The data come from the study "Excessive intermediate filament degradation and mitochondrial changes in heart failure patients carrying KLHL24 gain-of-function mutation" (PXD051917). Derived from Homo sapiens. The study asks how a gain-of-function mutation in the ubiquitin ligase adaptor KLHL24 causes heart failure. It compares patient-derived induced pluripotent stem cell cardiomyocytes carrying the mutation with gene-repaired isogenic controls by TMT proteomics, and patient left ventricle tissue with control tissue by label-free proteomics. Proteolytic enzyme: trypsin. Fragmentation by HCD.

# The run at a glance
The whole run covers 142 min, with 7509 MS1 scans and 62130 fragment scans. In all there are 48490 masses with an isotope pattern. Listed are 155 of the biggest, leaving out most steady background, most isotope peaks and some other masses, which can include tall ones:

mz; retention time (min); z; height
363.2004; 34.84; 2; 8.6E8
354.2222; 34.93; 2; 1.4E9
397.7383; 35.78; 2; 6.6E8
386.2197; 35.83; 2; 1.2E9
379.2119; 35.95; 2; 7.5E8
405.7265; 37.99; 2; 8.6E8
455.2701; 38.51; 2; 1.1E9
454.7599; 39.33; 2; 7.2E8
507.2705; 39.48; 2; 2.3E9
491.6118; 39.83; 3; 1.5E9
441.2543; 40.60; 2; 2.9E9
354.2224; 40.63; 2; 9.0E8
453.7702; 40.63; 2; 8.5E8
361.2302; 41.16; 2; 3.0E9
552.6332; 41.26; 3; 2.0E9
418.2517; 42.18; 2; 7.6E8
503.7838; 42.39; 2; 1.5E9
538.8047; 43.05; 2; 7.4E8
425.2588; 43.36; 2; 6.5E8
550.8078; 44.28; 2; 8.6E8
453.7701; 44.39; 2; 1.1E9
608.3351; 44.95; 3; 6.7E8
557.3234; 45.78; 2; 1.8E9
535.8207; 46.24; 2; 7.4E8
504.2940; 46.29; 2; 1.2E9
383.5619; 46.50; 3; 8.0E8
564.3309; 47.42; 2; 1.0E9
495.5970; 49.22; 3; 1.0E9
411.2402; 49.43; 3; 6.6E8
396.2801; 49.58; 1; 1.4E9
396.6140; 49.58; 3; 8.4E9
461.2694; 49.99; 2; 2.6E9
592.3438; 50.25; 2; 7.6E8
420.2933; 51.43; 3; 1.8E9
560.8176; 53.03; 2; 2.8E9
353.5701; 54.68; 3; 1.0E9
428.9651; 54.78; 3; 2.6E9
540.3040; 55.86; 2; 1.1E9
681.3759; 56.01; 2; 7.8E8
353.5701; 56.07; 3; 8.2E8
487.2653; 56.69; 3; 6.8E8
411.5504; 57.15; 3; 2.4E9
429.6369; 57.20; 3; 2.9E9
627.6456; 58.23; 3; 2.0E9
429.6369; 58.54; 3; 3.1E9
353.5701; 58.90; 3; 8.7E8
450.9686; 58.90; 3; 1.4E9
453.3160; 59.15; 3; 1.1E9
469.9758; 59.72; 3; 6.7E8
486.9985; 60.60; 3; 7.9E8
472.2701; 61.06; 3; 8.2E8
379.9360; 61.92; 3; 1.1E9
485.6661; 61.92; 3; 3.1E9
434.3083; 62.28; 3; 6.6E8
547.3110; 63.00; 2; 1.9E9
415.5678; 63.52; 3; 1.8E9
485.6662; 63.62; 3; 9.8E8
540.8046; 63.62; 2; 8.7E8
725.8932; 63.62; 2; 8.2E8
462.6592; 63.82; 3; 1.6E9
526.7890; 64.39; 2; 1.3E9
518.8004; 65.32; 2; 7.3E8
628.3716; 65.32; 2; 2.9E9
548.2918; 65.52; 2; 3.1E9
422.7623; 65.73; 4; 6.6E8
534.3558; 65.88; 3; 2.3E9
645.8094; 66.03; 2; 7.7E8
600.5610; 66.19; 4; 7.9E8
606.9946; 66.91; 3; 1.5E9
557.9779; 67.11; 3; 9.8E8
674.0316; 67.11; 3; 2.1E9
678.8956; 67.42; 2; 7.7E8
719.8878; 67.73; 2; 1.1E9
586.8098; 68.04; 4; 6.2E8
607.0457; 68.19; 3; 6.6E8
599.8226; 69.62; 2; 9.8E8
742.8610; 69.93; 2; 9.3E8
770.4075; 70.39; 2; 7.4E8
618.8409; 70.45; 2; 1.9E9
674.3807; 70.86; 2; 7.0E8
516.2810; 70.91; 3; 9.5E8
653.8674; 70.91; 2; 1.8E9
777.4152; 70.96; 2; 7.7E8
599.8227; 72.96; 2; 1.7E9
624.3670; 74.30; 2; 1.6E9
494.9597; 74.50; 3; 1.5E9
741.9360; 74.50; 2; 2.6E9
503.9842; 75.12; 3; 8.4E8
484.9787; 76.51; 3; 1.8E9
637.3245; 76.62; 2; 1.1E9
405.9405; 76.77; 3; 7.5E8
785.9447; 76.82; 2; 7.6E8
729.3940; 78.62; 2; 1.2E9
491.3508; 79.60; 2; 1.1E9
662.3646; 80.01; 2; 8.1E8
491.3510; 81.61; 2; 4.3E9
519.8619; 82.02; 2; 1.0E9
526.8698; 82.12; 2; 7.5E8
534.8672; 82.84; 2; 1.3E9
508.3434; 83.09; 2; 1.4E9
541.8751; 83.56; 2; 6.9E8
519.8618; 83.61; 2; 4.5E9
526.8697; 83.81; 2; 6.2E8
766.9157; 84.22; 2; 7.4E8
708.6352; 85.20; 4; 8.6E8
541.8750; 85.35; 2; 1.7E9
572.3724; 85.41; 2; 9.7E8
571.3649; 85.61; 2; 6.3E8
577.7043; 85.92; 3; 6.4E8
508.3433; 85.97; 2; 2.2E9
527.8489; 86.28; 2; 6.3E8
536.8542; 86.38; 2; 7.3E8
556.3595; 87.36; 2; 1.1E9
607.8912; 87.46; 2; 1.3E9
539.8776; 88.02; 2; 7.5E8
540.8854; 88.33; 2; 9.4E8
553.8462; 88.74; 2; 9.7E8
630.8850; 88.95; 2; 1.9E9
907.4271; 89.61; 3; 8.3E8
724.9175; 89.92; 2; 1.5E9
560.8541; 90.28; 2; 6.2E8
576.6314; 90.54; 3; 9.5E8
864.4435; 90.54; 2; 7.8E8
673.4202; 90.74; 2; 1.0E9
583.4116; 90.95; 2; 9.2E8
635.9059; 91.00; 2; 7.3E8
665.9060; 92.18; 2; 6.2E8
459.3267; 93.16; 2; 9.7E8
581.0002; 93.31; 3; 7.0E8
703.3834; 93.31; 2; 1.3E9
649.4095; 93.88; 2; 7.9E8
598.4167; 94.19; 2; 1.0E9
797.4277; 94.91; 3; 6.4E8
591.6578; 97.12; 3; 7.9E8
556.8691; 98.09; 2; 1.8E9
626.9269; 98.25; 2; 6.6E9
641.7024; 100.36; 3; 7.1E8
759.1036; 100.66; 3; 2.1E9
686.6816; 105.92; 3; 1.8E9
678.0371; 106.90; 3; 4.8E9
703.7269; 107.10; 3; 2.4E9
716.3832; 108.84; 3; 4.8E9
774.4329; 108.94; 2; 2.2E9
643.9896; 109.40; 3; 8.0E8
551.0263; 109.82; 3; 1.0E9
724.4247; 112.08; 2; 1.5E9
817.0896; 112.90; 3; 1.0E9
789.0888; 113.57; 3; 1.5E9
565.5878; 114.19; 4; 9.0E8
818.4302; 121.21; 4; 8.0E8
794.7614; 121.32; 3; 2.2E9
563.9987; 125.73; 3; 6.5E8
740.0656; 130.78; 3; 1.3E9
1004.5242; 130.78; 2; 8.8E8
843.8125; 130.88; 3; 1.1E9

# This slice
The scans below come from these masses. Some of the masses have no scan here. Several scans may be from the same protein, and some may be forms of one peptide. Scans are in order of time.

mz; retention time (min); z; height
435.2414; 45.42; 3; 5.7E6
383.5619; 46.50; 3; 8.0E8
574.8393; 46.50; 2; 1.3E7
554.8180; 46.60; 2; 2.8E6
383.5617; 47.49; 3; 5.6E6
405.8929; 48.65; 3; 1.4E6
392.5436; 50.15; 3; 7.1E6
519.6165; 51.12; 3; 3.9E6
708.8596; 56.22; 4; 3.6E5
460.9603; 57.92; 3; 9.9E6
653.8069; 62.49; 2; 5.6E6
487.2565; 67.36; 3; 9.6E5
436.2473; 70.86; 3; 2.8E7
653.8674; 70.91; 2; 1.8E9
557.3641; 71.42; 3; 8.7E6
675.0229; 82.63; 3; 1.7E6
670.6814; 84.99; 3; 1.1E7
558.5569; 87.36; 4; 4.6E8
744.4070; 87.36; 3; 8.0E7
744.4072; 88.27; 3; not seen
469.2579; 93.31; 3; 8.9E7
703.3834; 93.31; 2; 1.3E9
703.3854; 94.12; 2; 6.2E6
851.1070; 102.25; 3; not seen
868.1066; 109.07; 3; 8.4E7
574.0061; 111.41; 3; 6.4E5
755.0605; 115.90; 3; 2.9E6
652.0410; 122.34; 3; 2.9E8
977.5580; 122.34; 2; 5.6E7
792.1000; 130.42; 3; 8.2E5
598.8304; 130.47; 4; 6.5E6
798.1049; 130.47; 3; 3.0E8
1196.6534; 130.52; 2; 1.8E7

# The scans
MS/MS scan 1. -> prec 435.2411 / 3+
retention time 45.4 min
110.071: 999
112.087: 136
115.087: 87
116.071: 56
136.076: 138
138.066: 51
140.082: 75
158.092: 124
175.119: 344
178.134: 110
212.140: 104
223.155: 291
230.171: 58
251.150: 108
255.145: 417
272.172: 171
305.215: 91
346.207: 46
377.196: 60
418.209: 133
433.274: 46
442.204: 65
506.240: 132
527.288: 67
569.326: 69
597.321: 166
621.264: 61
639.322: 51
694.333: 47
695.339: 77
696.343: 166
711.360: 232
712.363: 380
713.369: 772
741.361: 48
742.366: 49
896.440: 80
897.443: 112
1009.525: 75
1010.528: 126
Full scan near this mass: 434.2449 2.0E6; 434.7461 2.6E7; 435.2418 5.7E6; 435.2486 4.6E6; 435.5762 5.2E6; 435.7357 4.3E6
Fragment assignments: y1 (175.119); y3 (377.196); y4 (506.240); y5 (621.264); y6²⁺ (527.288); b2 (251.150); y1-NH3 (158.092); a2 (223.155); imm(H) (110.071); imm(R-NH3) (112.087); whole tag (305.215)
Peptide candidates:
1. HLK(tmtpro)DEMAR (prob. 0.99)
Source protein: Desmin (DES, P17661)

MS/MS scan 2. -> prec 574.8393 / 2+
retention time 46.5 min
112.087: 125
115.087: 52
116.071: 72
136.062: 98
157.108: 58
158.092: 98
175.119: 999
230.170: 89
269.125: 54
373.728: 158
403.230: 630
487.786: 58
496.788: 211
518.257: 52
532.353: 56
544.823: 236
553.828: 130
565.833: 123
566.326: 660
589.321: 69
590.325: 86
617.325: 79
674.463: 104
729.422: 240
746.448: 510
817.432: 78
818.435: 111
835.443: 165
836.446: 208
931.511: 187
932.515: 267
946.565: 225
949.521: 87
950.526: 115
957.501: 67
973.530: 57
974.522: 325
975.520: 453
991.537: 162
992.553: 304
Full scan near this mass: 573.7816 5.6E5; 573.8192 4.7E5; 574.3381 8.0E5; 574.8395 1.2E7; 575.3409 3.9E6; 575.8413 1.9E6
Fragment assignments: y1 (175.119); y3 (403.230); y4 (518.257); y5 (617.325); b2 (532.353); b4 (746.448); b4²⁺ (373.728); b6²⁺ (487.786); y1-H2O (157.108); y1-NH3 (158.092); b4-NH3 (729.422); parent-H2O²⁺ (565.833); parent-NH3²⁺ (566.326); imm(R-NH3) (112.087)
Peptide candidates:
1. (tmtpro)-ARVDVER (prob. 0.98)
Source protein: Desmin (DES, P17661)

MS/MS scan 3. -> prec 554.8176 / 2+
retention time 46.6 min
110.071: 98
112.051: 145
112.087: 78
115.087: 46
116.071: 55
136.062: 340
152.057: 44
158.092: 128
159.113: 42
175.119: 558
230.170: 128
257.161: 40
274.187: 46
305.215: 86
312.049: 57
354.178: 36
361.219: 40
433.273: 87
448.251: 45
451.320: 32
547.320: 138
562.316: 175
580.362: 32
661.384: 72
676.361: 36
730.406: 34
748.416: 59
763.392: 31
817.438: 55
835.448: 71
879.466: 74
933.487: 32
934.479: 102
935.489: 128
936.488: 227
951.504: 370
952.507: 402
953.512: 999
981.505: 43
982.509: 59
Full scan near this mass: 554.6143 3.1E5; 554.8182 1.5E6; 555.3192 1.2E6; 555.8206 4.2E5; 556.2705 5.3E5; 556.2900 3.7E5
Fragment assignments: y1 (175.119); y2 (274.187); y3 (361.219); y4 (448.251); y5 (547.320); y6 (676.361); b1 (433.273); b2 (562.316); b3 (661.384); b4 (748.416); b5 (835.448); y1-NH3 (158.092); y2-NH3 (257.161); b4-H2O (730.406); b5-H2O (817.438); imm(R-NH3) (112.087); whole tag (305.215)
Peptide candidates:
1. (tmtpro)-QEVSSVR (prob. 0.99)
Source protein: Rho GTPase-activating protein 7 (DLC1, Q96QB1)

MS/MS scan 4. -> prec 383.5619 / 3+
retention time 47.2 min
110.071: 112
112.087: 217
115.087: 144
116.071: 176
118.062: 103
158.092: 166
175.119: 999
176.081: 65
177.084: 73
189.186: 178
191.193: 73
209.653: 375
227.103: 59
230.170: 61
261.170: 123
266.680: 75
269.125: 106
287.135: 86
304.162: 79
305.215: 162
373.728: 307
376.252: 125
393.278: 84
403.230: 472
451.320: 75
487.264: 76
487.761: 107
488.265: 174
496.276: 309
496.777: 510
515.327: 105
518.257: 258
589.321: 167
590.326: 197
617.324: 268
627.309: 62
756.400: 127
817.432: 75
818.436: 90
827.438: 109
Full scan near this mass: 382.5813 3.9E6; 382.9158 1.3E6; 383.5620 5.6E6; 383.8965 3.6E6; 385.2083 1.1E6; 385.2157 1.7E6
The same neutral mass as scan 2, at another charge. Recurring here: scan 2's b4²⁺, y1, y3, y4 and y5.
Fragment assignments: y1 (175.119); y2 (304.162); y3 (403.230); y4 (518.257); y5 (617.324); b1 (376.252); b2²⁺ (266.680); b4²⁺ (373.728); y1-NH3 (158.092); y2-NH3 (287.135); y6-NH3 (756.400); b2-NH3 (515.327); imm(R-NH3) (112.087); whole tag (305.215)
Peptide candidates:
1. (tmtpro)-ARVDVER (prob. 0.99)
Source protein: Desmin (DES, P17661)

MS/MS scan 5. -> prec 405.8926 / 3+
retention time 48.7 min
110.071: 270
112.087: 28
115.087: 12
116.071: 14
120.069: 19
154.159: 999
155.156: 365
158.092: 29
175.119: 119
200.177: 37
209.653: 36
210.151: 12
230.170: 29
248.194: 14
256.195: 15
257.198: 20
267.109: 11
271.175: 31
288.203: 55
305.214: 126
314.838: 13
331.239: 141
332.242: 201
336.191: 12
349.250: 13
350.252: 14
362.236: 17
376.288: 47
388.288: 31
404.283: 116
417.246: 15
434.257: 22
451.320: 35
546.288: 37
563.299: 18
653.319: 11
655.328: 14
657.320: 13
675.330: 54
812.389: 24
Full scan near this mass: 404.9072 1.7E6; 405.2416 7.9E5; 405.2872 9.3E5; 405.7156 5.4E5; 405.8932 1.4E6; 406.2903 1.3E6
Fragment assignments: y1 (175.119); y2 (288.203); y3 (417.246); y4 (546.288); y5 (675.330); y6 (812.389); b1 (404.283); b2²⁺ (271.175); y1-NH3 (158.092); y5-H2O (657.320); a1 (376.288); imm(H) (110.071); imm(R-NH3) (112.087); whole tag (305.214)
Peptide candidates:
1. (tmtpro)-VHEEEIR (prob. 0.99)
Source protein: Desmin (DES, P17661)

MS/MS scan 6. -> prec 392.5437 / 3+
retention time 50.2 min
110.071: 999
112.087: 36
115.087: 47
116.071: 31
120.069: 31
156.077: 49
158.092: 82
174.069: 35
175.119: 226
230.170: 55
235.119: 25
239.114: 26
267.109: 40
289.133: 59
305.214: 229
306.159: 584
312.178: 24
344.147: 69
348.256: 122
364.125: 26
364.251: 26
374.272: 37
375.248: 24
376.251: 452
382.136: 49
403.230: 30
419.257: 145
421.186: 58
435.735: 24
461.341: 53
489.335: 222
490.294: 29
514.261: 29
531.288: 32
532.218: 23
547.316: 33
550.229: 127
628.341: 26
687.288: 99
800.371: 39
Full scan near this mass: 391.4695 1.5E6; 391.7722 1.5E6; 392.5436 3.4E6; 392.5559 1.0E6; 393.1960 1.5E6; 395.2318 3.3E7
Fragment assignments: y1 (175.119); y2 (306.159); y3 (421.186); y4 (550.229); y5 (687.288); y5²⁺ (344.147); y6 (800.371); b1 (376.251); b2 (489.335); b5²⁺ (435.735); y1-NH3 (158.092); y2-NH3 (289.133); y4-H2O (532.218); a1 (348.256); a2 (461.341); int(HE-CO) (239.114); int(HE) (267.109); int(HED-H2O) (364.125); int(HED) (382.136); imm(H) (110.071); imm(R-NH3) (112.087); whole tag (305.214)
Peptide candidates:
1. (tmtpro)-ALHEDMR (prob. 0.99)
Source protein: Smoothelin-like protein 2 (SMTNL2, Q2TAL5)

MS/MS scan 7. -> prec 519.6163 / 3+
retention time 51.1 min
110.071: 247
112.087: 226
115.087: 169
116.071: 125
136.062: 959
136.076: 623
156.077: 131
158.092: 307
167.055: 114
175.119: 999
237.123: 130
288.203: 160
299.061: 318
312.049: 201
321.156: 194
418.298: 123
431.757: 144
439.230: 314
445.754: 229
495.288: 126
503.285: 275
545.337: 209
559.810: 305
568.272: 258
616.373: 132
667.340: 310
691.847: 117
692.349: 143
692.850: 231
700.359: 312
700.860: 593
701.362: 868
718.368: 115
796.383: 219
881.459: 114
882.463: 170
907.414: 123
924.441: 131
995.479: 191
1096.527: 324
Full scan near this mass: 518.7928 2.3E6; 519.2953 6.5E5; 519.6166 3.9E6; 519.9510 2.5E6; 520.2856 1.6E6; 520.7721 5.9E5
Fragment assignments: y1 (175.119); y3 (439.230); y4 (568.272); y5 (667.340); y6 (796.383); y7 (924.441); y8 (995.479); y9 (1096.527); b5²⁺ (445.754); b6²⁺ (495.288); b7²⁺ (559.810); y1-NH3 (158.092); y2-NH3 (321.156); y7-NH3 (907.414); b2-NH3 (545.337); b3-NH3 (616.373); imm(R-NH3) (112.087); imm(Y) (136.076)
Peptide candidates:
1. (tmtpro)-RTAQEVETYR (prob. 0.99)
Source protein: Probable ATP-dependent RNA helicase DDX5 (DDX5, P17844)

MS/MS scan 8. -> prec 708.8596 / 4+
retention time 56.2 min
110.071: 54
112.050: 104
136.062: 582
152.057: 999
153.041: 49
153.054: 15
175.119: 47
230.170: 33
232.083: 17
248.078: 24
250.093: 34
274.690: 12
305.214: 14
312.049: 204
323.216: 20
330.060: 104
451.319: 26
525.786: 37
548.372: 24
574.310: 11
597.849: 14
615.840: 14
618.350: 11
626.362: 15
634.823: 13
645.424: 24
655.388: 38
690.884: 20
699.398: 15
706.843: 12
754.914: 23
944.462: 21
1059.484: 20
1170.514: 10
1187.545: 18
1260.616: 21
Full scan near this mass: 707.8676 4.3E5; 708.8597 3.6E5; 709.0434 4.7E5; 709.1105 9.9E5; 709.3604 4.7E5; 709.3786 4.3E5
Fragment assignments: y1 (175.119); y7 (655.388); y9 (944.462); y10 (1059.484); y11 (1187.545); b6²⁺ (597.849); b7²⁺ (626.362); b8²⁺ (690.884); b9²⁺ (754.914); y11-NH3 (1170.514); imm(H) (110.071); whole tag (305.214)
Peptide candidates:
1. (tmtpro)-K(tmtpro)EEAGAGEQHQDC(cam)EPAAAAVR (prob. 0.90)
Source protein: Ubinuclein-1 (UBN1, Q9NPG3)

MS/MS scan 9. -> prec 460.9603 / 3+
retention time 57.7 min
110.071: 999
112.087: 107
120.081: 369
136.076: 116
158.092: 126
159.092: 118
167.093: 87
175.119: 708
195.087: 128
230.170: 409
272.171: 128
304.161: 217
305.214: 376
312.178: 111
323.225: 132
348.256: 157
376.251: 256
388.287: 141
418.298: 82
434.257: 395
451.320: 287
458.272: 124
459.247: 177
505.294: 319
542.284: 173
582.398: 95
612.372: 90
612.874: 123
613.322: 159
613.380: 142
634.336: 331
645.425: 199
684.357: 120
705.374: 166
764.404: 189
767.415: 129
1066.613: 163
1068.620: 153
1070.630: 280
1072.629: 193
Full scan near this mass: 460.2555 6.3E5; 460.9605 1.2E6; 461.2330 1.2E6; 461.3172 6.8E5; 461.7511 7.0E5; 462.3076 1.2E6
Fragment assignments: no assignments
Peptide candidates: no peptide assigned

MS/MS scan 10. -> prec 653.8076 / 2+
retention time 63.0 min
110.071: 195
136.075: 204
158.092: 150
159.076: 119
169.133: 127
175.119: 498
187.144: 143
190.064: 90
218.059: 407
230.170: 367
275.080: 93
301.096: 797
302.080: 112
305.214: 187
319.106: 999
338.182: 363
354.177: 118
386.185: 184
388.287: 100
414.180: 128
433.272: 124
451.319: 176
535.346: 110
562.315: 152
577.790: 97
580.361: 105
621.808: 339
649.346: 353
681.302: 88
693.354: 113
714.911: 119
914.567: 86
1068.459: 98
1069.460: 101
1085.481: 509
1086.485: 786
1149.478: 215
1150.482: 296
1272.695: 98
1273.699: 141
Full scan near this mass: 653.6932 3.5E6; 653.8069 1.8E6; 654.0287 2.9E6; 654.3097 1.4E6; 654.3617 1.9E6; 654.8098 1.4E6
Fragment assignments: y1 (175.119); y2 (338.182); b1 (433.272); b2 (562.315); b3 (693.354); y1-NH3 (158.092); y5-CH4SO (681.302); parent-CH4SO²⁺ (621.808); imm(Y) (136.075); whole tag (305.214)
Peptide candidates:
1. (tmtpro)-QEMM(ox)EYR (prob. 0.95)
Source protein: Desmin (DES, P17661)

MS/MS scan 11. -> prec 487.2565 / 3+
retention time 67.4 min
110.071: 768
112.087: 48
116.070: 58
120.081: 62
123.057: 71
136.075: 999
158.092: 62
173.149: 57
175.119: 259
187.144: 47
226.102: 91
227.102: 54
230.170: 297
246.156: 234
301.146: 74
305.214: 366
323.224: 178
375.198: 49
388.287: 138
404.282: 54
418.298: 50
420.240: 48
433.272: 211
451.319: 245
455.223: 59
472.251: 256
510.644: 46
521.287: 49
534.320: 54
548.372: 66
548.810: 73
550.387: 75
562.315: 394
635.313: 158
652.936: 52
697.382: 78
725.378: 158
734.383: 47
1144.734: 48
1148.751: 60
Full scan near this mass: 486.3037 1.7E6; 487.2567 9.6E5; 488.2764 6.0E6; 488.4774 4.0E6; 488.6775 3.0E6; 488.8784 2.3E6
Fragment assignments: y1 (175.119); y2 (246.156); y3 (375.198); y4 (472.251); y5 (635.313); y6 (734.383); b1 (433.272); b2 (562.315); b3 (725.378); y1-NH3 (158.092); y4-NH3 (455.223); a2 (534.320); a3 (697.382); int(PE) (227.102); imm(R-NH3) (112.087); imm(Y) (136.075); whole tag (305.214)
Peptide candidates:
1. (tmtpro)-QEYVYPEAR picked at isotope +1 (prob. 0.99)
Source protein: Calcium uniporter protein, mitochondrial (MCU, Q8NE86)

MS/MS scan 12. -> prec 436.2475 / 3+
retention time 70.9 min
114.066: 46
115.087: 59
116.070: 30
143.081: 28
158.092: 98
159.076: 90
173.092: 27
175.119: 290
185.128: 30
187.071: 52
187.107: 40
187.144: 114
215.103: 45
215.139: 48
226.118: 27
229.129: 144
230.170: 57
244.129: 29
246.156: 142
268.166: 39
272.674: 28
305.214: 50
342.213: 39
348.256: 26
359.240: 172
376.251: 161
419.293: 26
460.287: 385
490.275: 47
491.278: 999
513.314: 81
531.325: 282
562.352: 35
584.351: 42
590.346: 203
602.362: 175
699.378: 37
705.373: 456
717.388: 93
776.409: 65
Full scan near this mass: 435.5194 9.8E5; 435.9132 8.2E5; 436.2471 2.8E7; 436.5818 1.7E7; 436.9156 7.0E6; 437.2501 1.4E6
Fragment assignments: y1 (175.119); y2 (246.156); y3 (359.240); y4 (460.287); y5 (531.325); y6 (602.362); y7 (717.388); b1 (376.251); b2 (491.278); b3 (590.346); b4 (705.373); b5 (776.409); y1-NH3 (158.092); y2-NH3 (229.129); y3-NH3 (342.213); y5-H2O (513.314); y6-H2O (584.351); y7-H2O (699.378); a1 (348.256); a3 (562.352); int(AA-CO) (115.087); int(AA) (143.081); int(DA-CO) (159.076); int(AT) (173.092); int(LA) (185.128); int(DA) (187.071); int(DV-CO) (187.107); int(TL-CO) (187.144); int(DV) (215.103); int(TL) (215.139); int(AAT-H2O) (226.118); int(AAT) (244.129); whole tag (305.214)
Peptide candidates:
1. (tmtpro)-ADVDAATLAR (prob. 0.99)
Source protein: Desmin (DES, P17661)

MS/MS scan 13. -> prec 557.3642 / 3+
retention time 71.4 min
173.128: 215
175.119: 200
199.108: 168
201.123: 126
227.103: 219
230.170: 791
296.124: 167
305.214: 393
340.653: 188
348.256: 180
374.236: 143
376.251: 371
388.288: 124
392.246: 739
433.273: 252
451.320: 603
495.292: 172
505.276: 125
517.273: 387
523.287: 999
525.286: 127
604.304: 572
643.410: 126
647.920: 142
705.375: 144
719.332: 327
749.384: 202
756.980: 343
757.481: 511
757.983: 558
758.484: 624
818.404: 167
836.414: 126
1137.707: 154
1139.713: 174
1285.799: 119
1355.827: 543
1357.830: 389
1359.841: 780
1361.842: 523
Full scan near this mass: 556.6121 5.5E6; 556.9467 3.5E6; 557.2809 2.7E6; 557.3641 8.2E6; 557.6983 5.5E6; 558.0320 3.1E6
Fragment assignments: y1 (451.320); y7²⁺ (647.920); b1 (376.251); b2 (433.273); b4 (643.410); a1 (348.256); whole tag (305.214)
Peptide candidates:
1. (tmtpro)-AGPLSGK(tmtpro)K(tmtpro) (prob. 0.90)
Source protein: Probable ATP-dependent RNA helicase DDX5 (DDX5, P17844)

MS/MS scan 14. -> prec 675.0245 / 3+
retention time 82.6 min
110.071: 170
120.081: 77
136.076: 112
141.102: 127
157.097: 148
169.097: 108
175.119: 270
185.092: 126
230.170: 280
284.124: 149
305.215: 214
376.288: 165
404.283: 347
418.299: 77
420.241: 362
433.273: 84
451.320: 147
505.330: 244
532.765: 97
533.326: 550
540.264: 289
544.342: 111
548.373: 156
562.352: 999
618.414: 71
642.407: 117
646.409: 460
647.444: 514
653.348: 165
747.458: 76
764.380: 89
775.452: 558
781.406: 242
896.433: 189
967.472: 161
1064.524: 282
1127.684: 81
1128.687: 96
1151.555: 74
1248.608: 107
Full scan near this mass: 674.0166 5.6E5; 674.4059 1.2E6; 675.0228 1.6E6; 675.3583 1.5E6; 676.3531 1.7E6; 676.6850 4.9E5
Fragment assignments: y1 (175.119); y5 (540.264); y6 (653.348); y7 (781.406); y8 (896.433); y9 (967.472); y10 (1064.524); y10²⁺ (532.765); y11 (1151.555); y12 (1248.608); b1 (420.241); b2 (533.326); b3 (646.409); b4 (775.452); y7-NH3 (764.380); a2 (505.330); a3 (618.414); a4 (747.458); int(PA-CO) (141.102); int(PS-CO) (157.097); int(PA) (169.097); int(PS) (185.092); int(PAD) (284.124); imm(H) (110.071); whole tag (305.215)
Peptide candidates:
1. (tmtpro)-DLLEPSPADQLGNGHR (prob. 0.99)
Source protein: Ankyrin repeat and LEM domain-containing protein 2 (ANKLE2, Q86XL3)

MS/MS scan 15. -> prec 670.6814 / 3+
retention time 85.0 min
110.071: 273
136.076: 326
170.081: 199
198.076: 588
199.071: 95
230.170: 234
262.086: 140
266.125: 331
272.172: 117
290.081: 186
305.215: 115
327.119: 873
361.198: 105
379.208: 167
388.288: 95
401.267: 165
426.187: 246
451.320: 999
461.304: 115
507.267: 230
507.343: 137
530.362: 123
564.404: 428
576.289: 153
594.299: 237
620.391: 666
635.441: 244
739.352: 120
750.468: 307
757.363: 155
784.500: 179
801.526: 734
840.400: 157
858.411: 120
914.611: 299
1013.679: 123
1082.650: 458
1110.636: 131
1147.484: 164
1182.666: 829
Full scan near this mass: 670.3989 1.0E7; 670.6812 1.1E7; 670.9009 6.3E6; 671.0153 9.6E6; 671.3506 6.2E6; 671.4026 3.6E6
Fragment assignments: y1 (451.320); y2 (564.404); y3 (635.441); y4 (750.468); b2 (266.125); b3 (379.208); b4 (507.267); b5 (594.299); b6 (757.363); b7 (858.411); b9 (1147.484); b3-H2O (361.198); b5-H2O (576.289); b6-H2O (739.352); b7-H2O (840.400); imm(H) (110.071); imm(Y) (136.076); whole tag (305.215)
Peptide candidates:
1. HQIQSYTC(cam)EIDALK(tmtpro) (prob. 0.99)
Source protein: Desmin (DES, P17661)

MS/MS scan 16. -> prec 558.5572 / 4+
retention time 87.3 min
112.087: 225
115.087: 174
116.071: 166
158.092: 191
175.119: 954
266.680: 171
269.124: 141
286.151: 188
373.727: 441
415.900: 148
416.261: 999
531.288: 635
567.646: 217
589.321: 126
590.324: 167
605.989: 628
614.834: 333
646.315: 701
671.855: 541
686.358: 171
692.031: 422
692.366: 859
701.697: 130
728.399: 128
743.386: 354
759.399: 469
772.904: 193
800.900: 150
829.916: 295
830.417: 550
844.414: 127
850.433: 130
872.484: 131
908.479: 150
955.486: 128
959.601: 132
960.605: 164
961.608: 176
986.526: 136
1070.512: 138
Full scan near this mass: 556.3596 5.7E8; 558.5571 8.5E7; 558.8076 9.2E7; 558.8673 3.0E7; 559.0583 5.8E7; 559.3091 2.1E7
Compared with scan 4, the neutral mass is about 1082.54 Da heavier. The peaks in common include scan 4's b2²⁺, b4²⁺ and y1.
Fragment assignments: y1 (175.119); y3 (416.261); y4 (531.288); y5 (646.315); y6 (759.399); y7 (872.484); y8 (986.526); y12²⁺ (743.386); y13²⁺ (800.900); y14²⁺ (850.433); b2²⁺ (266.680); b4²⁺ (373.727); b8³⁺ (415.900); b12³⁺ (567.646); b13²⁺ (908.479); b13³⁺ (605.989); y1-NH3 (158.092); y2-NH3 (286.151); b8-NH3²⁺ (614.834); b9-NH3²⁺ (671.855); b10-NH3²⁺ (728.399); imm(R-NH3) (112.087)
Peptide candidates:
1. (tmtpro)-ARVDVERDNLLDDLQR (prob. 0.99)
Source protein: Desmin (DES, P17661)

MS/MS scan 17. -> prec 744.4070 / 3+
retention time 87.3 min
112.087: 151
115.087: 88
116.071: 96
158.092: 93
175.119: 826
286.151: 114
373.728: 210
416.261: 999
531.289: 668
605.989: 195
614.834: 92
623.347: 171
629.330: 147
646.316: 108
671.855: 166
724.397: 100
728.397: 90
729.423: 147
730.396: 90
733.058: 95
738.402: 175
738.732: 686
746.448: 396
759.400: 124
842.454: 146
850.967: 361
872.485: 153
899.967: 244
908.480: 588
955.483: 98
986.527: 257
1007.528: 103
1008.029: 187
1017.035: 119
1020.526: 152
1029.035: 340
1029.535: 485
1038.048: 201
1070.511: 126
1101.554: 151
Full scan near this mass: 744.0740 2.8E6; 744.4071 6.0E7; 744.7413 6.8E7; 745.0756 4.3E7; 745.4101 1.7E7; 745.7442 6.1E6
The same neutral mass as scan 16, in a different charge state and at about the same time. The peaks in common include scan 16's b13²⁺, y1, y3, y4, y5, y6, y7 and y8.
Fragment assignments: y1 (175.119); y3 (416.261); y4 (531.289); y5 (646.316); y6 (759.400); y7 (872.485); y8 (986.527); y9 (1101.554); y10²⁺ (629.330); b4 (746.448); b4²⁺ (373.728); b8²⁺ (623.347); b12²⁺ (850.967); b13²⁺ (908.480); y1-NH3 (158.092); y2-NH3 (286.151); b4-NH3 (729.423); b8-NH3²⁺ (614.834); b9-NH3²⁺ (671.855); b10-NH3²⁺ (728.397); b12-NH3²⁺ (842.454); b13-NH3²⁺ (899.967); parent-H2O³⁺ (738.402); parent-NH3³⁺ (738.732); imm(R-NH3) (112.087)
Peptide candidates:
1. (tmtpro)-ARVDVERDNLLDDLQR (prob. 0.99)
Source protein: Desmin (DES, P17661)

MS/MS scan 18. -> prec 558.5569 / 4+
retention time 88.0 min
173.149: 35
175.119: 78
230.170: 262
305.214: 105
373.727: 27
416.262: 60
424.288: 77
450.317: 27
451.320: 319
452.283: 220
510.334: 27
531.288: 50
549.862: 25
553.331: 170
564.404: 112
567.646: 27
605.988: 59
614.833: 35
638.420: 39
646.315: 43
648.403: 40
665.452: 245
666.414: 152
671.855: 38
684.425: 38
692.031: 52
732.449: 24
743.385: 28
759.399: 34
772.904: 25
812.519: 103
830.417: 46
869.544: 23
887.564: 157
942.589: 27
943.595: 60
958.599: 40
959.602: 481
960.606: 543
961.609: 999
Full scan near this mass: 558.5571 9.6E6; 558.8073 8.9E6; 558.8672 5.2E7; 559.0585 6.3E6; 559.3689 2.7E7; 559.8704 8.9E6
Same neutral mass as scan 17, in a different charge state. The peaks in common include scan 17's b4²⁺, y1, y3, y4, y5 and y6.
Fragment assignments: y1 (175.119); y3 (416.262); y4 (531.288); y5 (646.315); y6 (759.399); y12²⁺ (743.385); b4²⁺ (373.727); b12³⁺ (567.646); b13³⁺ (605.988); b8-NH3²⁺ (614.833); b9-NH3²⁺ (671.855); whole tag (305.214)
Peptide candidates:
1. (tmtpro)-ARVDVERDNLLDDLQR (prob. 0.90)
Source protein: Desmin (DES, P17661)

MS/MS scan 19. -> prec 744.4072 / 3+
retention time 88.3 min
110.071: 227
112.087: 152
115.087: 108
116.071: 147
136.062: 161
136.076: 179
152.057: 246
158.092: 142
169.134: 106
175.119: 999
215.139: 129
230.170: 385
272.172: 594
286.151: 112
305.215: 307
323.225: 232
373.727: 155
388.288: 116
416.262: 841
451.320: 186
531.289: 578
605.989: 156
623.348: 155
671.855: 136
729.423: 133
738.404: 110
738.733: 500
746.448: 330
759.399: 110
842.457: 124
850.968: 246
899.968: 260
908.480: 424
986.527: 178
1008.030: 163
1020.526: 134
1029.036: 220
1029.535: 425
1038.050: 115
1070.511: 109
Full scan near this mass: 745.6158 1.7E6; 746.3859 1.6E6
Same neutral mass as scan 16, in a different charge state. Recurring here: scan 16's b4²⁺, b13²⁺, y1, y3, y4, y6 and y8.
Fragment assignments: y1 (175.119); y3 (416.262); y4 (531.289); y6 (759.399); y8 (986.527); b4 (746.448); b4²⁺ (373.727); b8²⁺ (623.348); b12²⁺ (850.968); b13²⁺ (908.480); y1-NH3 (158.092); y2-NH3 (286.151); b4-NH3 (729.423); b9-NH3²⁺ (671.855); b12-NH3²⁺ (842.457); b13-NH3²⁺ (899.968); parent-H2O³⁺ (738.404); parent-NH3³⁺ (738.733); imm(R-NH3) (112.087); whole tag (305.215)
Peptide candidates:
1. (tmtpro)-ARVDVERDNLLDDLQR (prob. 0.90)
Source protein: Desmin (DES, P17661)

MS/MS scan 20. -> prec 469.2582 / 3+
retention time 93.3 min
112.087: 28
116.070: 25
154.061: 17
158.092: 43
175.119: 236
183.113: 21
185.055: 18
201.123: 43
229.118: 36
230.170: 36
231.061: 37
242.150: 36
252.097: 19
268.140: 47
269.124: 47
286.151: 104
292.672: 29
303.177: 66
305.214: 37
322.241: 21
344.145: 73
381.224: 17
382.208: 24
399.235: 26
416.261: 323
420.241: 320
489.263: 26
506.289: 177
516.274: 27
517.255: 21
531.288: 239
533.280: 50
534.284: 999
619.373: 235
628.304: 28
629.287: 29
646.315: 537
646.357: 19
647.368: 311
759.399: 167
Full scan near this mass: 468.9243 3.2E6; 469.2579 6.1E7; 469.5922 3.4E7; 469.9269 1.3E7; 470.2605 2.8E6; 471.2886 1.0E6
Compared with scan 18, the neutral mass is about 825.45 Da lighter. The peaks in common include scan 18's y1, y3, y4, y5 and y6.
Fragment assignments: y1 (175.119); y2 (303.177); y3 (416.261); y4 (531.288); y5 (646.315); y6 (759.399); b1 (420.241); b2 (534.284); b3 (647.368); y1-NH3 (158.092); y2-NH3 (286.151); y3-NH3 (399.235); y5-H2O (628.304); y5-NH3 (629.287); b2-H2O (516.274); b2-NH3 (517.255); a2 (506.289); a3 (619.373); int(LD-CO) (201.123); int(LD) (229.118); int(DD) (231.061); int(LQ) (242.150); int(LDD) (344.145); imm(R-NH3) (112.087); whole tag (305.214)
Peptide candidates:
1. (tmtpro)-DNLLDDLQR (prob. 0.99)
Source protein: Desmin (DES, P17661)

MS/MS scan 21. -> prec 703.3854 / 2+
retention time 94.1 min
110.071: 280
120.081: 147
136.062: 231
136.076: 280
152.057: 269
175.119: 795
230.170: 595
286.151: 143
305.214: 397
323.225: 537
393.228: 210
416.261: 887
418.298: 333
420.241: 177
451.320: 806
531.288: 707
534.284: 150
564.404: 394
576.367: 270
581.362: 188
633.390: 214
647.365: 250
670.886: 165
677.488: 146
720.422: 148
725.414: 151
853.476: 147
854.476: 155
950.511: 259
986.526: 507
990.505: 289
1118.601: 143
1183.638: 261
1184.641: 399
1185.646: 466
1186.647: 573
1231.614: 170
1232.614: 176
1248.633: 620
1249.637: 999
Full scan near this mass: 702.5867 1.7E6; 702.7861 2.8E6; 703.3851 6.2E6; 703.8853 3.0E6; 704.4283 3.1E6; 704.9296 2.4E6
Same neutral mass as scan 20, in a different charge state. The peaks in common include scan 20's b1, b2, b3, y1, y3 and y4.
Fragment assignments: y1 (175.119); y3 (416.261); y4 (531.288); y8 (986.526); b1 (420.241); b2 (534.284); b3 (647.365); b6 (990.505); y2-NH3 (286.151); y7-H2O (854.476); whole tag (305.214)
Peptide candidates:
1. (tmtpro)-DNLLDDLQR (prob. 0.99)
Source protein: Desmin (DES, P17661)

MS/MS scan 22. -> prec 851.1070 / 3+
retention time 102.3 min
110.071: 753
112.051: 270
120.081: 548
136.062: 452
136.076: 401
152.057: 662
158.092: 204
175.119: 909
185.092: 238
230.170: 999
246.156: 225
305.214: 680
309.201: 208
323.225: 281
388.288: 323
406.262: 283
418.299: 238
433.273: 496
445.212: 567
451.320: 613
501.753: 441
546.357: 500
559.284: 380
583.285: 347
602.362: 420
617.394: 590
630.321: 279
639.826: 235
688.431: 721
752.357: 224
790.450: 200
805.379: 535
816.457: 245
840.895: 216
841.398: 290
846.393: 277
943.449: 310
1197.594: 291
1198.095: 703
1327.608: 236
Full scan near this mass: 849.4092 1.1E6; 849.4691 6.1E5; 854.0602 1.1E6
Against scan 12, this peptide measures about 1244.58 Da heavier. Recurring here: that scan's y1, y2 and y6.
Fragment assignments: y1 (175.119); y2 (246.156); y6 (602.362); y8 (816.457); y1-NH3 (158.092); a1 (406.262); imm(F) (120.081); whole tag (305.214)
Peptide candidates:
1. (tmtpro)-EEAENNLAAFRADVDAATLAR (prob. 0.60)
Source protein: Desmin (DES, P17661), if the peptide is right

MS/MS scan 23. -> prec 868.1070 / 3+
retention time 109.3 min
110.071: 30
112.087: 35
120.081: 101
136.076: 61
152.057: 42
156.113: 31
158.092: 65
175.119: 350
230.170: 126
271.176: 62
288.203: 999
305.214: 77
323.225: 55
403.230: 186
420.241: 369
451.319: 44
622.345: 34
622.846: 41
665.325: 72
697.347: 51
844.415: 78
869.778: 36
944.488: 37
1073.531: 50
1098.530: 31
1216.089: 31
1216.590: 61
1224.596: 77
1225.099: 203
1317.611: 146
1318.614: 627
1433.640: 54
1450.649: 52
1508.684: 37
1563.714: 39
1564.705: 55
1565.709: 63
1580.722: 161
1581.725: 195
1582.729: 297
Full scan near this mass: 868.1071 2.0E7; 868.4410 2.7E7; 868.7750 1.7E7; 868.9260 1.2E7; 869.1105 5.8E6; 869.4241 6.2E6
Fragment assignments: y1 (175.119); y2 (288.203); y1-NH3 (158.092); y2-NH3 (271.176); y14-H2O²⁺ (844.415); imm(R-NH3) (112.087); imm(F) (120.081); imm(Y) (136.076); whole tag (305.214)
Peptide candidates:
1. (tmtpro)-FASEASGYQDNIARLEEEIR (prob. 0.60)
Source protein: Desmin (DES, P17661), if the peptide is right

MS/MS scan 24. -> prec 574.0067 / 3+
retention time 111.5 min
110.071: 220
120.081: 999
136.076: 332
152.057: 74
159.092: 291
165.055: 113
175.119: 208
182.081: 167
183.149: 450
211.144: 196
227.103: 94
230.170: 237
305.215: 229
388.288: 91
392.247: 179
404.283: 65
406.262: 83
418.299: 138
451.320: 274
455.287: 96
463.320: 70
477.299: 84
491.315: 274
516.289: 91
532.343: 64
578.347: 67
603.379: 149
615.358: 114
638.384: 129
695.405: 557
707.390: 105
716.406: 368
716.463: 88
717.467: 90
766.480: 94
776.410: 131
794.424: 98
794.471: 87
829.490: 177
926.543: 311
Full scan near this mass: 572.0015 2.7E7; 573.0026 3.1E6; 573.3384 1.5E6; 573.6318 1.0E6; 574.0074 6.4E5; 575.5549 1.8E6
Fragment assignments: y1 (175.119); y4 (516.289); y5 (615.358); y6 (716.406); y7 (829.490); y8 (926.543); b1 (392.247); b2 (491.315); b3 (638.384); b4 (695.405); b5 (794.471); a2 (463.320); a5 (766.480); int(PL-CO) (183.149); int(PL) (211.144); imm(F) (120.081); whole tag (305.215)
Peptide candidates:
1. (tmtpro)-SVFGVPLTVNVQR (prob. 0.99)
Source protein: Rho GTPase-activating protein 7 (DLC1, Q96QB1)

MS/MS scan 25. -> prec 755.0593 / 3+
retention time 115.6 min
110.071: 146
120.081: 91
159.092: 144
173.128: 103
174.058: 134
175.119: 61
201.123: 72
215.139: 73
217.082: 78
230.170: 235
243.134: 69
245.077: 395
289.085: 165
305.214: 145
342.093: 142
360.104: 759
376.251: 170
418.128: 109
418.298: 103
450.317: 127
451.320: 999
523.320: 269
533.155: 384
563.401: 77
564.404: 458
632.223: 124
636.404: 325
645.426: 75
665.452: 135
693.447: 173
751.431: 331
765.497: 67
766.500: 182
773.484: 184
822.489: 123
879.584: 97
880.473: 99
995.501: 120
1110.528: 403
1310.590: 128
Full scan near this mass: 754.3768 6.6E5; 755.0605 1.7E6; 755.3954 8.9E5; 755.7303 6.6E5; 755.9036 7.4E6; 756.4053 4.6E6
Fragment assignments: y1 (451.320); y2 (564.404); y3 (693.447); y4 (822.489); b1 (376.251); b2 (523.320); b3 (636.404); b4 (751.431); b5 (880.473); b6 (995.501); b7 (1110.528); b9-H2O (1310.590); int(SL-CO) (173.128); int(SL) (201.123); int(LE-CO) (215.139); int(DE-CO) (217.082); int(LE) (243.134); int(DE) (245.077); int(DED-H2O) (342.093); int(DED) (360.104); imm(F) (120.081); whole tag (305.214)
Peptide candidates:
1. (tmtpro)-AFLDEDDMSLEEIK(tmtpro) (prob. 0.99)
Source protein: Ankyrin repeat and LEM domain-containing protein 2 (ANKLE2, Q86XL3)

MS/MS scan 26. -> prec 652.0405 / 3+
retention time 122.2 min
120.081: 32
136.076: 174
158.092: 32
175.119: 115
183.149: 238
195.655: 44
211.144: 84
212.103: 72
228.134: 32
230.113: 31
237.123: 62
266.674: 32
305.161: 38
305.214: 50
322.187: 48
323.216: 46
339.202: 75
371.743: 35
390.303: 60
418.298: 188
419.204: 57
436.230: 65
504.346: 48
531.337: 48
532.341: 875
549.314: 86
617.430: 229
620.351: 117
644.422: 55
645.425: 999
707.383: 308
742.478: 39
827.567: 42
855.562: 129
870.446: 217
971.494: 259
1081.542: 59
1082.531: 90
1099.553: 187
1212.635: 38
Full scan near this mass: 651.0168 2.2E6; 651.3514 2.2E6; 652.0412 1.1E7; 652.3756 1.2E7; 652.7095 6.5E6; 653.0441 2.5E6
Fragment assignments: y1 (175.119); y2 (322.187); y3 (436.230); y4 (549.314); y5 (620.351); y6 (707.383); y7 (870.446); y8 (971.494); y9 (1099.553); y10 (1212.635); b1 (418.298); b2 (532.341); b3 (645.425); b4 (742.478); b5 (855.562); y1-NH3 (158.092); y2-NH3 (305.161); y3-NH3 (419.204); y9-H2O (1081.542); y9-NH3 (1082.531); a1 (390.303); a2 (504.346); a3 (617.430); a5 (827.567); int(LP-CO) (183.149); int(LP) (211.144); int(QT-H2O) (212.103); int(NL) (228.134); int(QT) (230.113); int(PIQ) (339.202); imm(F) (120.081); imm(Y) (136.076); whole tag (305.214)
Peptide candidates:
1. (tmtpro)-INLPIQTYSALNFR (prob. 0.99)
Source protein: Desmin (DES, P17661)

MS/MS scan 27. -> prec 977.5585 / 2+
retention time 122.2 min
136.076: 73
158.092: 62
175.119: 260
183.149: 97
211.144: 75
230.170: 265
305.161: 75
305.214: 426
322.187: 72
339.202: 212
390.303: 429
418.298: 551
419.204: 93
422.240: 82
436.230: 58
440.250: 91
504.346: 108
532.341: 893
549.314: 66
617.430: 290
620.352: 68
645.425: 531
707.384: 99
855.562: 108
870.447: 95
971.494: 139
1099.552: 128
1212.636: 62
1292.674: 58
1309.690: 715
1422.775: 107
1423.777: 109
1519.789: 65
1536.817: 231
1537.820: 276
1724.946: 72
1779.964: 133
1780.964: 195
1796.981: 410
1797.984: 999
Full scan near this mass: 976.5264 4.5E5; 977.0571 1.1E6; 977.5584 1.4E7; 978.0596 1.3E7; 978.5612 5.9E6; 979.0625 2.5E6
The same neutral mass as scan 26, at another charge and at about the same time. Shared peaks include scan 26's y3, y4, y5, y6, y7, y8, y9 and y10.
Fragment assignments: y1 (175.119); y2 (322.187); y3 (436.230); y4 (549.314); y5 (620.352); y6 (707.384); y7 (870.447); y8 (971.494); y9 (1099.552); y10 (1212.636); y11 (1309.690); y12 (1422.775); y13 (1536.817); b1 (418.298); b2 (532.341); b3 (645.425); b5 (855.562); y1-NH3 (158.092); y2-NH3 (305.161); y3-NH3 (419.204); y11-NH3 (1292.674); y13-NH3 (1519.789); a1 (390.303); a2 (504.346); a3 (617.430); int(LP-CO) (183.149); int(LP) (211.144); int(PIQ) (339.202); int(PIQT) (440.250); imm(Y) (136.076); whole tag (305.214); y12 M+1 (1423.777); y13 M+1 (1537.820)
Peptide candidates:
1. (tmtpro)-INLPIQTYSALNFR (prob. 0.99)
Source protein: Desmin (DES, P17661)

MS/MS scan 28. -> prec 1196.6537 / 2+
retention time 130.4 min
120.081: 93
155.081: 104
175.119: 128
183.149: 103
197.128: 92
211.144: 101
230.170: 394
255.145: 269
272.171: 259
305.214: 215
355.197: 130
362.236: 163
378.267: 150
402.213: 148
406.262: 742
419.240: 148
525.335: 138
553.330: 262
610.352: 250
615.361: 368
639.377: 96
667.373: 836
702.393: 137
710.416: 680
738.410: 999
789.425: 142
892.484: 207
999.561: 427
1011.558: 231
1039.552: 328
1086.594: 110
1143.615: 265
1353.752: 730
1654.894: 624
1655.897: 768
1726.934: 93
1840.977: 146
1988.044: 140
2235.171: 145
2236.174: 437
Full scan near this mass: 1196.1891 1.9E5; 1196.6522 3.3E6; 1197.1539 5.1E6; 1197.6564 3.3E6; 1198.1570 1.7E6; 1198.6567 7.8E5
Fragment assignments: y1 (175.119); y2 (272.171); y3 (419.240); y5 (615.361); y6 (702.393); y7 (789.425); y9 (999.561); y10 (1086.594); y11 (1143.615); y13 (1353.752); y16 (1654.894); b1 (406.262); b2 (553.330); b3 (610.352); b4 (667.373); b5 (738.410); b7 (892.484); b8 (1039.552); y2-NH3 (255.145); y3-NH3 (402.213); a1 (378.267); a2 (525.335); a4 (639.377); a5 (710.416); a8 (1011.558); int(PG) (155.081); int(PL-CO) (183.149); int(PV) (197.128); int(PL) (211.144); int(PLGS) (355.197); imm(F) (120.081); whole tag (305.214); y16 M+1 (1655.897)
Peptide candidates:
1. (tmtpro)-TFGGAPGFPLGSPLSSPVFPR (prob. 0.99)
Source protein: Desmin (DES, P17661)

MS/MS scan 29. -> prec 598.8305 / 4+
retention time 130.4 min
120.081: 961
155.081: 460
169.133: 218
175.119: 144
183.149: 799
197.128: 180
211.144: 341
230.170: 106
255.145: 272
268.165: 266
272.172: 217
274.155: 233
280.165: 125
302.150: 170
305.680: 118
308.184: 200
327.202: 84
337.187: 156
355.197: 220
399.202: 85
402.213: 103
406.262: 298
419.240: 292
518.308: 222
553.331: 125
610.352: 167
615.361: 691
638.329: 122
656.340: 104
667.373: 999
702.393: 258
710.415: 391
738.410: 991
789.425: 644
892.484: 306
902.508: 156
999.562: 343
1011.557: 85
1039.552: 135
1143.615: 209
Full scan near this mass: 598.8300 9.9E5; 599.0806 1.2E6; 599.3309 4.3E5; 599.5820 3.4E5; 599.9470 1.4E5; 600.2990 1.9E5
The same neutral mass as scan 28, at another charge and at about the same time. The peaks in common include scan 28's y1, y2, y3, y5, y6, y7, y9 and y11.
Fragment assignments: y1 (175.119); y2 (272.172); y3 (419.240); y4 (518.308); y5 (615.361); y5²⁺ (308.184); y6 (702.393); y7 (789.425); y8 (902.508); y9 (999.562); y11 (1143.615); b1 (406.262); b2 (553.331); b3 (610.352); b4 (667.373); b5 (738.410); b7 (892.484); b8 (1039.552); y2-NH3 (255.145); y3-NH3 (402.213); a5 (710.415); a8 (1011.557); int(PG) (155.081); int(PV-CO) (169.133); int(PL-CO) (183.149); int(PV) (197.128); int(PL) (211.144); int(PLG) (268.165); int(PGF) (302.150); int(PLGS) (355.197); int(PGFP) (399.202); imm(F) (120.081)
Peptide candidates:
1. (tmtpro)-TFGGAPGFPLGSPLSSPVFPR (prob. 0.99)
Source protein: Desmin (DES, P17661)

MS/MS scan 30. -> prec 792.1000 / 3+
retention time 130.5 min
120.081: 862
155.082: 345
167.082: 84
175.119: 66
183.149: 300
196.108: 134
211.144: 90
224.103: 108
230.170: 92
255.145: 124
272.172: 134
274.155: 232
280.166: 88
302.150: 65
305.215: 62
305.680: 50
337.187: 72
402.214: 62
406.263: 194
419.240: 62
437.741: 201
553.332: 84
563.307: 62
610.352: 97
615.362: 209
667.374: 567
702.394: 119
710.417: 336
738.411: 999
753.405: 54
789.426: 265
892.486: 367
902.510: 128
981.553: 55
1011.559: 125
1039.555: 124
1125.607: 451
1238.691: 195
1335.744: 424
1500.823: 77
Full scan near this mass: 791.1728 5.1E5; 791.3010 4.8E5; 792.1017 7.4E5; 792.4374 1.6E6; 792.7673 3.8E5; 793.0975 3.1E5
Relative to scan 28, this peptide measures about 18.01 Da lighter. The peaks in common include that scan's b7, b8, y1, y2, y3, y5, y6 and y7. Moved by the same mass: scan 28's y11 to 1125.607, y13 to 1335.744.
Fragment assignments: y1 (175.119); y2 (272.172); y3 (419.240); y5 (615.362); y6 (702.394); y7 (789.426); y8 (902.510); y11 (1125.607); y11²⁺ (563.307); y12 (1238.691); y13 (1335.744); b1 (406.263); b2 (553.332); b3 (610.352); b4 (667.374); b5 (738.411); b7 (892.486); b8 (1039.555); y2-NH3 (255.145); y3-NH3 (402.214); y9-H2O (981.553); a5 (710.417); a8 (1011.559); int(PG) (155.082); int(S(-h2o)P) (167.082); int(PL-CO) (183.149); int(PL) (211.144); int(GS(-h2o)P) (224.103); int(S(-h2o)PL) (280.166); int(PGF) (302.150); int(PLGS(-h2o)) (337.187); imm(F) (120.081); whole tag (305.215)
Peptide candidates:
1. (tmtpro)-TFGGAPGFPLGS(-h2o)PLSSPVFPR (prob. 0.75)
Source protein: Desmin (DES, P17661), if the peptide is right

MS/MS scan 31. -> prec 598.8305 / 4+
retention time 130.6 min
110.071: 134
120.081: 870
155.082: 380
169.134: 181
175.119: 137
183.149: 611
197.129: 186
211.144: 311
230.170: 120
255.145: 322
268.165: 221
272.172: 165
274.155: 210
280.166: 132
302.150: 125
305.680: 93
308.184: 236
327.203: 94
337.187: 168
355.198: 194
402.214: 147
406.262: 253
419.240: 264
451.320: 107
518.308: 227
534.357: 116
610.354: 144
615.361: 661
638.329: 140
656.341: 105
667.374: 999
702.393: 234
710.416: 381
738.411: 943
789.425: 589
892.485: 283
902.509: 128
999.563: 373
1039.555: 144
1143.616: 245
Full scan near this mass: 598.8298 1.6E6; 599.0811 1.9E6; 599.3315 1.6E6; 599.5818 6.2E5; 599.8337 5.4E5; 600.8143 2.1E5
Same precursor as scan 29 and at about the same time. The peaks in common include scan 29's y4, y5, y5²⁺, y6, y7, y8, y9 and y11.
Fragment assignments: y1 (175.119); y2 (272.172); y3 (419.240); y4 (518.308); y5 (615.361); y5²⁺ (308.184); y6 (702.393); y7 (789.425); y8 (902.509); y9 (999.563); y11 (1143.616); b1 (406.262); b3 (610.354); b4 (667.374); b5 (738.411); b7 (892.485); b8 (1039.555); y2-NH3 (255.145); y3-NH3 (402.214); a5 (710.416); int(PG) (155.082); int(PV-CO) (169.134); int(PL-CO) (183.149); int(PV) (197.129); int(PL) (211.144); int(PLG) (268.165); int(PGF) (302.150); int(PLGS) (355.198); imm(F) (120.081)
Peptide candidates:
1. (tmtpro)-TFGGAPGFPLGSPLSSPVFPR (prob. 0.99)
Source protein: Desmin (DES, P17661)

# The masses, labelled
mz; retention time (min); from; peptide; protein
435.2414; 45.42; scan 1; HLK(tmtpro)DEMAR; DES
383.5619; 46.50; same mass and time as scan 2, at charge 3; (tmtpro)-ARVDVER; DES
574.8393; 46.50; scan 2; (tmtpro)-ARVDVER; DES
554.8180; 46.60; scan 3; (tmtpro)-QEVSSVR; DLC1
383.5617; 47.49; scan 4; (tmtpro)-ARVDVER; DES
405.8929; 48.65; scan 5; (tmtpro)-VHEEEIR; DES
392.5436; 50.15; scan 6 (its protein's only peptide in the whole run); (tmtpro)-ALHEDMR; SMTNL2 (rests on one peptide)
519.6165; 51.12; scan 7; (tmtpro)-RTAQEVETYR; DDX5
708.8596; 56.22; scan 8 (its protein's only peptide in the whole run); (tmtpro)-K(tmtpro)EEAGAGEQHQDC(cam)EPAAAAVR; UBN1 (rests on one peptide)
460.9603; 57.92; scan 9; unassigned; -
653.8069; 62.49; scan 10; (tmtpro)-QEMM(ox)EYR; DES
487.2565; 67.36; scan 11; (tmtpro)-QEYVYPEAR picked at isotope +1; MCU
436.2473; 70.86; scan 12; (tmtpro)-ADVDAATLAR; DES
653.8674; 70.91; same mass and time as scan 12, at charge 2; (tmtpro)-ADVDAATLAR; DES
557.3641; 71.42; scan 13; (tmtpro)-AGPLSGK(tmtpro)K(tmtpro); DDX5
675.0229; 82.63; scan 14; (tmtpro)-DLLEPSPADQLGNGHR; ANKLE2
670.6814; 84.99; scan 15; HQIQSYTC(cam)EIDALK(tmtpro); DES
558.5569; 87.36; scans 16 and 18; (tmtpro)-ARVDVERDNLLDDLQR; DES
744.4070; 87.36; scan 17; (tmtpro)-ARVDVERDNLLDDLQR; DES
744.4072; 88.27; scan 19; (tmtpro)-ARVDVERDNLLDDLQR; DES
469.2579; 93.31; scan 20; (tmtpro)-DNLLDDLQR; DES
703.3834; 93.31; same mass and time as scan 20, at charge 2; (tmtpro)-DNLLDDLQR; DES
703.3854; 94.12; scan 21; (tmtpro)-DNLLDDLQR; DES
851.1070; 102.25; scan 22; (tmtpro)-EEAENNLAAFRADVDAATLAR (uncertain); DES, if the peptide is right
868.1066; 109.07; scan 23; (tmtpro)-FASEASGYQDNIARLEEEIR (uncertain); DES, if the peptide is right
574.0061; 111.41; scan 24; (tmtpro)-SVFGVPLTVNVQR; DLC1
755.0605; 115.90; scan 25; (tmtpro)-AFLDEDDMSLEEIK(tmtpro); ANKLE2
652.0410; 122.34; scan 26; (tmtpro)-INLPIQTYSALNFR; DES
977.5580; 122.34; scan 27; (tmtpro)-INLPIQTYSALNFR; DES
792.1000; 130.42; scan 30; (tmtpro)-TFGGAPGFPLGS(-h2o)PLSSPVFPR (uncertain); DES, if the peptide is right
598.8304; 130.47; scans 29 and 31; (tmtpro)-TFGGAPGFPLGSPLSSPVFPR; DES
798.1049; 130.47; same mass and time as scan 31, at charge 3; (tmtpro)-TFGGAPGFPLGSPLSSPVFPR; DES
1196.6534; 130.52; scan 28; (tmtpro)-TFGGAPGFPLGSPLSSPVFPR; DES

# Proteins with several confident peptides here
- Scans 1, 2, 4, 5, 10, 12, 15, 16, 17, 18, 19, 20, 21, 26, 27, 28, 29 and 31: 10 peptides of Desmin (DES, P17661). These scans cover residues 17-37, 174-189, 213-222, 242-248, 319-339, 376-383 and 416-429 of its 470 residues. Scans 22, 23 and 30 may belong here too.
- Scans 3 and 24: 2 peptides of Rho GTPase-activating protein 7 (DLC1, Q96QB1). These scans cover residues 589-595 and 1074-1086 of its 1528 residues.
- Scans 7 and 13: 2 peptides of Probable ATP-dependent RNA helicase DDX5 (DDX5, P17844). These scans cover residues 26-33 and 68-77 of its 614 residues.
- Scans 14 and 25: 2 peptides of Ankyrin repeat and LEM domain-containing protein 2 (ANKLE2, Q86XL3). These scans cover residues 639-652 and 773-788 of its 938 residues.